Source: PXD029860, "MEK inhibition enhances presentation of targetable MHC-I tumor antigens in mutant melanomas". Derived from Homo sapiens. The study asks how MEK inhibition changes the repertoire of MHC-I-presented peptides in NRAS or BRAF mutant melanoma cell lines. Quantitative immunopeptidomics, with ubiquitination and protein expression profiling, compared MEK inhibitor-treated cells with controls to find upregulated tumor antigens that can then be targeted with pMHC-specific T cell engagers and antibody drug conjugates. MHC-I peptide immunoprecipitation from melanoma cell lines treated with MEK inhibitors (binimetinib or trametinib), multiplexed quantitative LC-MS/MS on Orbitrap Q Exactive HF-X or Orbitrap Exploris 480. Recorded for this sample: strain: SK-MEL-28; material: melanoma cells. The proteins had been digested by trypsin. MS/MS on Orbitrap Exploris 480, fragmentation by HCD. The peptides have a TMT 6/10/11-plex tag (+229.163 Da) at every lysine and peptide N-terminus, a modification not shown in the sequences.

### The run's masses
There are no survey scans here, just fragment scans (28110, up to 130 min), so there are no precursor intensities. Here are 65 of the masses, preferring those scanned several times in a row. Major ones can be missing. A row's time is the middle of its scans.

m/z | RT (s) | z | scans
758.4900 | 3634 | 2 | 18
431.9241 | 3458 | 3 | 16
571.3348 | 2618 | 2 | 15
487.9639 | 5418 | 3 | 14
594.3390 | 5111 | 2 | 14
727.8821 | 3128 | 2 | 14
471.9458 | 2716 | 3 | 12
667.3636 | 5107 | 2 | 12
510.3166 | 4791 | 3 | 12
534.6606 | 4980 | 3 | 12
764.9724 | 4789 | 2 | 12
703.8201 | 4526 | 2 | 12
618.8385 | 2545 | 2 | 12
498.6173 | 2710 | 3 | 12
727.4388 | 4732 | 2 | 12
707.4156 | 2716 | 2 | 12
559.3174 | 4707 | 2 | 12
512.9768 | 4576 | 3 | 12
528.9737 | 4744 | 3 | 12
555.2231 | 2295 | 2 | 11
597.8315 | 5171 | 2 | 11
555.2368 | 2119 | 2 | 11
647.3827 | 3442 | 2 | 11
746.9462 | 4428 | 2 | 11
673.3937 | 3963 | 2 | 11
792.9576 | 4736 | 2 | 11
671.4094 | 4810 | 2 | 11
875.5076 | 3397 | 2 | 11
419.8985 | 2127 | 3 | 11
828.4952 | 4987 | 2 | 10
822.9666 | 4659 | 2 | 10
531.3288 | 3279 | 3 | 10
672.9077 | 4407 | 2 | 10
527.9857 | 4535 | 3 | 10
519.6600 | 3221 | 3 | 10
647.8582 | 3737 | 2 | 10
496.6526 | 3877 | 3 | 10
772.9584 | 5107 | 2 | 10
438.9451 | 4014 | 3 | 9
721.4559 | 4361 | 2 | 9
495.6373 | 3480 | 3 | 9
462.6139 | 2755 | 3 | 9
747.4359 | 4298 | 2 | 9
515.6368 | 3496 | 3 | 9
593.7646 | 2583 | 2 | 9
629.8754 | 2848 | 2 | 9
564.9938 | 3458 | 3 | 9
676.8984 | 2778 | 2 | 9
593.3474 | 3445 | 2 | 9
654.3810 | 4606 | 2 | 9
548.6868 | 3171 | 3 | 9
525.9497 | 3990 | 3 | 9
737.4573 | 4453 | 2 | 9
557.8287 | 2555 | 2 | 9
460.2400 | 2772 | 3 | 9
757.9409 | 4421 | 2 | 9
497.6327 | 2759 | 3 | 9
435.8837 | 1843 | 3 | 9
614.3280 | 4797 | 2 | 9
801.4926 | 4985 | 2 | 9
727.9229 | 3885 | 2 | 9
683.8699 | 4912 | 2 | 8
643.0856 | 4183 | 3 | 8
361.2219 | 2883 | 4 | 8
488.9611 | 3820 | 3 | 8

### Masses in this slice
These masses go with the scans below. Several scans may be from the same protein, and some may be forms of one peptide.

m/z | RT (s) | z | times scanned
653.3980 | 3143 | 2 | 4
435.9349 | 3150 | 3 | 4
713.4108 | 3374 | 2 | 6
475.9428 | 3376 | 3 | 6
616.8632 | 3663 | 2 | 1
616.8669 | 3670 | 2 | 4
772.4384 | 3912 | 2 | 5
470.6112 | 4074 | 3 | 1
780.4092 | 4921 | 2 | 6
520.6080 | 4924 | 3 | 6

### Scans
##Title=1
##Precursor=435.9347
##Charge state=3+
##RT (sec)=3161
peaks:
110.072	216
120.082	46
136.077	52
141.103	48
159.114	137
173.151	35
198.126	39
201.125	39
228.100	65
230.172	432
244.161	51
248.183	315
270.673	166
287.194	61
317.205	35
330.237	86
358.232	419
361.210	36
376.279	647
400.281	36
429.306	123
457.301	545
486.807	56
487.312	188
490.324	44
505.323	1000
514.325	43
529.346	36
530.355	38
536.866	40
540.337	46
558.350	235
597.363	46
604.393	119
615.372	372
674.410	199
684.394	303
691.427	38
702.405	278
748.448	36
Fragment assignments:
201.13  int(VT)
230.17  cleaved tag
244.16  y2-H2O(2+)
287.19  b1
330.24  a2
358.23  b2
376.28  y1
429.31  a3
457.30  b3
487.31  y2-H2O
505.32  y2
530.36  a4
540.34  b4-H2O
558.35  b4
597.36  b5-H2O
604.39  y3
615.37  b5
674.41  a6
684.39  b6-H2O
691.43  y4
702.41  b6
748.45  y5
Best candidate: GAVTGSVEK (99%)
Protein: Perilipin-2 (PLIN2, Q99541)

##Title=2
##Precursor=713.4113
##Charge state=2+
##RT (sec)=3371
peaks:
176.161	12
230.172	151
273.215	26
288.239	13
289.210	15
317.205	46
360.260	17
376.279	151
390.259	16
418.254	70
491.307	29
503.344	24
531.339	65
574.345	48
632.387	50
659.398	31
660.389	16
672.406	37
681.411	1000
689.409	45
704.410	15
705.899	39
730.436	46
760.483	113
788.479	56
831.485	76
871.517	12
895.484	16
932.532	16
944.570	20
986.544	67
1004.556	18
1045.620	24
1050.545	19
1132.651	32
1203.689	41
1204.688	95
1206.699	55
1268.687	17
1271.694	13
Fragment assignments:
230.17  cleaved tag
289.21  a1
317.21  b1
376.28  y1
390.26  a2
418.25  b2
491.31  y2
503.34  a3
531.34  b3
574.35  y3-CH4SO
632.39  b4
681.41  precursor-CH4SO(2+)
689.41  b5
704.41  precursor-H2O(2+)
730.44  y5-CH4SO
760.48  a6
788.48  b6
831.49  y6-CH4SO
871.52  b7-CH4SO
895.48  y6
944.57  y7-CH4SO
986.54  b8-CH4SO
1045.62  y8-CH4SO
1050.55  b8
Best candidate: STITGVM[+15.9949]DK (99%)
Protein: Perilipin-2 (PLIN2, Q99541)

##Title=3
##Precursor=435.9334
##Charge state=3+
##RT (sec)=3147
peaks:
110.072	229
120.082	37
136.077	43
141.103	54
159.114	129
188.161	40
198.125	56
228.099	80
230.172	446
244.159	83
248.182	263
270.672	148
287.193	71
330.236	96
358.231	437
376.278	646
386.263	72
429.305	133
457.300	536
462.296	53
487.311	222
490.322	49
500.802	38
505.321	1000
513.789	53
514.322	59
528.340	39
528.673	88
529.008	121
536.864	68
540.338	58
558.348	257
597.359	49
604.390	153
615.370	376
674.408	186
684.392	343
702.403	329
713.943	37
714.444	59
The same precursor as scan 1 and at about the same time. Shared peaks include scan 1's b2, b3, b4, b5, b6, y1, y2 and y3.
Fragment assignments:
230.17  cleaved tag
244.16  y2-H2O(2+)
287.19  b1
330.24  a2
358.23  b2
376.28  y1
429.31  a3
457.30  b3
487.31  y2-H2O
505.32  y2
540.34  b4-H2O
558.35  b4
597.36  b5-H2O
604.39  y3
615.37  b5
674.41  a6
684.39  b6-H2O
702.40  b6
Best candidate: GAVTGSVEK (99%)
Protein: Perilipin-2 (PLIN2, Q99541)

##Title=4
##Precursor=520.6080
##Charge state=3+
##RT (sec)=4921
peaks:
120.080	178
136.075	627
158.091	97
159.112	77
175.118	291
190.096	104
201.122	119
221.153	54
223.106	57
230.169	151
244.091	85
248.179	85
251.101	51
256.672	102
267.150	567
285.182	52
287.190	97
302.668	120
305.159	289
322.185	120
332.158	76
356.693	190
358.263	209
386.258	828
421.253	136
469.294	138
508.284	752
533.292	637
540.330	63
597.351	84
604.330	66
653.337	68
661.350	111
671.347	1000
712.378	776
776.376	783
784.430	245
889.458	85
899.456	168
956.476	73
Fragment assignments:
120.08  Imm-F
136.08  Imm-Y
158.09  y1-NH3
175.12  y1
223.11  int(YS-CO)
230.17  cleaved tag
244.09  int(AGD)
251.10  int(YS)
287.19  b1
305.16  y2-NH3
322.19  y2
358.26  a2
386.26  b2
421.25  y3
469.29  b3-CH4SO
508.28  y4
533.29  b3
540.33  b4-CH4SO
597.35  b5-CH4SO
604.33  b4
653.34  y5-H2O
661.35  b5
671.35  y5
712.38  b6-CH4SO
776.38  b6
784.43  y6
889.46  b7
899.46  y7
956.48  y8
Best candidate: GVM[+15.9949]AGDIYSVFR (99%)
Protein: Perilipin-2 (PLIN2, Q99541)

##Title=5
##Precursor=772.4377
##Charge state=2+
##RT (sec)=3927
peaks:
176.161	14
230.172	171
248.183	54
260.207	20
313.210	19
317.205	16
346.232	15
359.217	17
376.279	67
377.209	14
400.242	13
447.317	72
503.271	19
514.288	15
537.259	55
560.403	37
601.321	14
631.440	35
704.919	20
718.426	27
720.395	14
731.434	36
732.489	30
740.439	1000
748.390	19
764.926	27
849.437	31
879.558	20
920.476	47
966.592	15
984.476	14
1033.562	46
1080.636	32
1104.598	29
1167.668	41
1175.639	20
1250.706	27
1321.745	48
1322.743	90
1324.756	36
Fragment assignments:
230.17  cleaved tag
376.28  y1
377.21  b1
400.24  b2-CH4SO
447.32  y2
514.29  b3-CH4SO
560.40  y3
601.32  b4-CH4SO
631.44  y4
732.49  y5
740.44  precursor-CH4SO(2+)
748.39  b5-CH4SO
849.44  b6-CH4SO
879.56  y6
920.48  b7-CH4SO
966.59  y7
984.48  b7
1033.56  b8-CH4SO
1080.64  y8
1104.60  b9-CH4SO
1167.67  y9
Best candidate: M[+15.9949]SNSFTAIAK (99%)
Protein: Ventricular zone-expressed PH domain-containing protein homolog 1 (VEPH1, Q14D04)

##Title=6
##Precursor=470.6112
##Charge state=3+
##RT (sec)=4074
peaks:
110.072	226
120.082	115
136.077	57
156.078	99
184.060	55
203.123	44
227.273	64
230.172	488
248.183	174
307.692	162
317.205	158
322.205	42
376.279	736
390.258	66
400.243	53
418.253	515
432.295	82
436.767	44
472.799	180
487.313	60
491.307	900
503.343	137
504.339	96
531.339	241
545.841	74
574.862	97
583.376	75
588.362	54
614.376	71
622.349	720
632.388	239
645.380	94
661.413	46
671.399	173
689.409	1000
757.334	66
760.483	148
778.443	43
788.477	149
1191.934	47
Against scan 2, this peptide measures about 16.00 Da lighter. Recurring here: that scan's b1, b2, b3, b4, b5, b6, y1 and y2.
Fragment assignments:
230.17  cleaved tag
317.21  b1
376.28  y1
390.26  a2
400.24  b2-H2O
418.25  b2
491.31  y2
503.34  a3
531.34  b3
614.38  b4-H2O
622.35  y3
632.39  b4
661.41  a5
671.40  b5-H2O
689.41  b5
760.48  a6
778.44  y5
788.48  b6
Best candidate: STITGVMDK (99%)
Protein: Perilipin-2 (PLIN2, Q99541)

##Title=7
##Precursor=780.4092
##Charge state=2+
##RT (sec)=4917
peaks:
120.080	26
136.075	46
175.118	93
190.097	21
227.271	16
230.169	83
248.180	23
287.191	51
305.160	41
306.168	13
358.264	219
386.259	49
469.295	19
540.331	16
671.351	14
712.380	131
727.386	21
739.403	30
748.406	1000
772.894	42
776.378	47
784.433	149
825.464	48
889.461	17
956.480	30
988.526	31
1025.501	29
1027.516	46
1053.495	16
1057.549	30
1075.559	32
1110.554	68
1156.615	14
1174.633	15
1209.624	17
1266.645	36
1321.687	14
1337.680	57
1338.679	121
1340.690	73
Same neutral mass as scan 4, in a different charge state and at about the same time. Shared peaks include scan 4's b1, b2, b6, b7, y1, y5, y6 and y8.
Fragment assignments:
120.08  Imm-F
136.08  Imm-Y
175.12  y1
230.17  cleaved tag
287.19  b1
305.16  y2-NH3
358.26  a2
386.26  b2
469.30  b3-CH4SO
540.33  b4-CH4SO
671.35  y5
712.38  b6-CH4SO
748.41  precursor-CH4SO(2+)
776.38  b6
784.43  y6
825.46  b7-CH4SO
889.46  b7
956.48  y8
988.53  b8-CH4SO
1027.52  y9
1075.56  b9-CH4SO
1110.55  y10-CH4SO
1174.63  b10-CH4SO
1209.62  y11-CH4SO
1321.69  b11-CH4SO
Best candidate: GVM[+15.9949]AGDIYSVFR (99%)
Protein: Perilipin-2 (PLIN2, Q99541)

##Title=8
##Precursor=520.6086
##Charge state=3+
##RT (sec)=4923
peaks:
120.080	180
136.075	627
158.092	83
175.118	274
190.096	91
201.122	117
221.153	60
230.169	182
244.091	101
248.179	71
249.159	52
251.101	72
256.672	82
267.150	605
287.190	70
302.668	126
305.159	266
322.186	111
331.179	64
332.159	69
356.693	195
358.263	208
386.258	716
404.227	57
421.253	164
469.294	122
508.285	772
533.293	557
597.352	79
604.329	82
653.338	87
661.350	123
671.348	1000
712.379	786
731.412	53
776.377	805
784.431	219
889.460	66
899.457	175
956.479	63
Same neutral mass as scan 7, at another charge and at about the same time. The peaks in common include that scan's b1, b2, b6, b7, y1, y5, y6 and y8.
Fragment assignments:
120.08  Imm-F
136.08  Imm-Y
158.09  y1-NH3
175.12  y1
230.17  cleaved tag
244.09  int(AGD)
251.10  int(YS)
287.19  b1
305.16  y2-NH3
322.19  y2
358.26  a2
386.26  b2
404.23  y3-NH3
421.25  y3
469.29  b3-CH4SO
508.29  y4
533.29  b3
597.35  b5-CH4SO
604.33  b4
653.34  y5-H2O
661.35  b5
671.35  y5
712.38  b6-CH4SO
776.38  b6
784.43  y6
889.46  b7
899.46  y7
956.48  y8
Best candidate: GVM[+15.9949]AGDIYSVFR (99%)
Protein: Perilipin-2 (PLIN2, Q99541)

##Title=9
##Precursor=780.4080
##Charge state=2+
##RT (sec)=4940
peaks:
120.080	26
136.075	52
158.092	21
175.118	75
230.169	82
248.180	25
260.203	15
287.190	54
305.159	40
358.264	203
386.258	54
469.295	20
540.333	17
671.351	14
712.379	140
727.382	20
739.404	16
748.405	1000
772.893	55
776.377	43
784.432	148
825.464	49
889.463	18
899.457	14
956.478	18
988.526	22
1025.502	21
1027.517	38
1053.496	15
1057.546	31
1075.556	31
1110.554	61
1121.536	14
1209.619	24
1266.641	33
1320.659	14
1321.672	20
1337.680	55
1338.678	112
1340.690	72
The same neutral mass as scan 4, at another charge and at about the same time. Recurring here: that scan's b2, b6, b7, y1, y5, y6, y7 and y8.
Fragment assignments:
120.08  Imm-F
136.08  Imm-Y
158.09  y1-NH3
175.12  y1
230.17  cleaved tag
287.19  b1
305.16  y2-NH3
358.26  a2
386.26  b2
469.30  b3-CH4SO
540.33  b4-CH4SO
671.35  y5
712.38  b6-CH4SO
748.41  precursor-CH4SO(2+)
776.38  b6
784.43  y6
825.46  b7-CH4SO
889.46  b7
899.46  y7
956.48  y8
988.53  b8-CH4SO
1027.52  y9
1075.56  b9-CH4SO
1110.55  y10-CH4SO
1121.54  b9-H2O
1209.62  y11-CH4SO
Best candidate: GVM[+15.9949]AGDIYSVFR (99%)
Protein: Perilipin-2 (PLIN2, Q99541)

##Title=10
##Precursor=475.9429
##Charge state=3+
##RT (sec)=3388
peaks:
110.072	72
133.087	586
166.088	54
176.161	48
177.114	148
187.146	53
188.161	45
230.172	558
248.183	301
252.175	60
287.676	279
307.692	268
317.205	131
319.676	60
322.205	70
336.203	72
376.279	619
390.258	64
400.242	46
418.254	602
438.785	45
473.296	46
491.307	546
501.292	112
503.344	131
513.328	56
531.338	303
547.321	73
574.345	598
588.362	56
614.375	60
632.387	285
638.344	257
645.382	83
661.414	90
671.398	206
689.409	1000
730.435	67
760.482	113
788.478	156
The same neutral mass as scan 2, at another charge and at about the same time. Recurring here: scan 2's b1, b2, b3, b4, b5, b6, y1 and y2.
Fragment assignments:
230.17  cleaved tag
287.68  y3-CH4SO(2+)
317.21  b1
319.68  y3(2+)
376.28  y1
390.26  a2
400.24  b2-H2O
418.25  b2
473.30  y2-H2O
491.31  y2
503.34  a3
513.33  b3-H2O
531.34  b3
574.35  y3-CH4SO
614.38  b4-H2O
632.39  b4
638.34  y3
661.41  a5
671.40  b5-H2O
689.41  b5
730.44  y5-CH4SO
760.48  a6
788.48  b6
Best candidate: STITGVM[+15.9949]DK (99%)
Protein: Perilipin-2 (PLIN2, Q99541)

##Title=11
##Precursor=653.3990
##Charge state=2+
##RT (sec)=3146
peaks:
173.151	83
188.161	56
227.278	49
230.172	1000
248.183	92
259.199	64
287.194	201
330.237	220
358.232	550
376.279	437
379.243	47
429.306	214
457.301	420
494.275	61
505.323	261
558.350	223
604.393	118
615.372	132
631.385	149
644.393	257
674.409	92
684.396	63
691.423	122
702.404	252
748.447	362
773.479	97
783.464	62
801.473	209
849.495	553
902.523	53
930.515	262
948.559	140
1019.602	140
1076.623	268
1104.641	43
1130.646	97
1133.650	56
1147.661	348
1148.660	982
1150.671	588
Same neutral mass as scan 1, in a different charge state and at about the same time. The peaks in common include that scan's b4, b5, b6, y1, y2, y3, y4 and y5.
Fragment assignments:
230.17  cleaved tag
259.20  a1
287.19  b1
330.24  a2
358.23  b2
376.28  y1
429.31  a3
457.30  b3
505.32  y2
558.35  b4
604.39  y3
615.37  b5
644.39  precursor-H2O(2+)
674.41  a6
684.40  b6-H2O
691.42  y4
702.40  b6
748.45  y5
773.48  a7
783.46  b7-H2O
801.47  b7
849.50  y6
902.52  a8
930.52  b8
948.56  y7
1019.60  y8
Best candidate: GAVTGSVEK (99%)
Protein: Perilipin-2 (PLIN2, Q99541)

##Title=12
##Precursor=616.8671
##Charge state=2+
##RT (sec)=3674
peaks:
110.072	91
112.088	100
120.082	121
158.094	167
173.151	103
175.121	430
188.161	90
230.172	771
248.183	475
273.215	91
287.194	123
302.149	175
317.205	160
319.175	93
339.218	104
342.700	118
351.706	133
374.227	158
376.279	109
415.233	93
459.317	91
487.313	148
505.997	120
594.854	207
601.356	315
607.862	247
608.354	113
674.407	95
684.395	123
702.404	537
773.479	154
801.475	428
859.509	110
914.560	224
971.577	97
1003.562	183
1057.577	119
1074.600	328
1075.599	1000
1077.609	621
Fragment assignments:
112.09  Imm-R-NH3
158.09  y1-NH3
175.12  y1
230.17  cleaved tag
287.19  b1
302.15  y3-NH3
319.18  y3
374.23  b2
415.23  y4-NH3
459.32  a3
487.31  b3
601.36  b4
607.86  precursor-H2O(2+)
608.35  precursor-NH3(2+)
674.41  a5
684.40  b5-H2O
702.40  b5
773.48  a6
801.48  b6
859.51  y8
914.56  b7
971.58  b8
Best candidate: GSINTVLGSR (99%)
Protein: Perilipin-2 (PLIN2, Q99541)

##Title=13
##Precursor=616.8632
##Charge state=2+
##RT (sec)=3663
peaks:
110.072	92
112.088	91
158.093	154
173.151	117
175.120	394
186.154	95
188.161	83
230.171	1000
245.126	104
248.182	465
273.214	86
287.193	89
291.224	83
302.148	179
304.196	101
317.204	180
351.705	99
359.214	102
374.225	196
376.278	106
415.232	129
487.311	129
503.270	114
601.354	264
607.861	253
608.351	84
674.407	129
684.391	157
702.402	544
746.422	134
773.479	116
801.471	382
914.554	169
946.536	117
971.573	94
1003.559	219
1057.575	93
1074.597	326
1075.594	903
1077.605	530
Same precursor as scan 12 and at about the same time. Shared peaks include scan 12's b2, b3, b4, b5, b6, b7, b8 and y1.
Fragment assignments:
112.09  Imm-R-NH3
158.09  y1-NH3
175.12  y1
230.17  cleaved tag
245.13  y2-NH3
287.19  b1
302.15  y3-NH3
374.23  b2
415.23  y4-NH3
487.31  b3
601.35  b4
607.86  precursor-H2O(2+)
608.35  precursor-NH3(2+)
674.41  a5
684.39  b5-H2O
702.40  b5
746.42  y7
773.48  a6
801.47  b6
914.55  b7
946.54  y9
971.57  b8
Best candidate: GSINTVLGSR (99%)
Protein: Perilipin-2 (PLIN2, Q99541)

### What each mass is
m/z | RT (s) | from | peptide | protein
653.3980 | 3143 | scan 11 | GAVTGSVEK | PLIN2
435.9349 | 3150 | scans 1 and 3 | GAVTGSVEK | PLIN2
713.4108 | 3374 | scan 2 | STITGVM[+15.9949]DK | PLIN2
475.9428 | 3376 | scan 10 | STITGVM[+15.9949]DK | PLIN2
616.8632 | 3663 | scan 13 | GSINTVLGSR | PLIN2
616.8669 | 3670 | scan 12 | GSINTVLGSR | PLIN2
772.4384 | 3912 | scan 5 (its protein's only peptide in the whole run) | M[+15.9949]SNSFTAIAK | VEPH1 (rests on one peptide)
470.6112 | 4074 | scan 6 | STITGVMDK | PLIN2
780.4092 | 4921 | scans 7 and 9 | GVM[+15.9949]AGDIYSVFR | PLIN2
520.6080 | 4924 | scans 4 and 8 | GVM[+15.9949]AGDIYSVFR | PLIN2

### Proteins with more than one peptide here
- Scans 1, 2, 3, 4, 6, 7, 8, 9, 10, 11, 12 and 13: 4 peptides of Perilipin-2 (PLIN2, Q99541). These scans cover residues 132-140, 143-151, 158-167 and 347-358 of its 437 residues.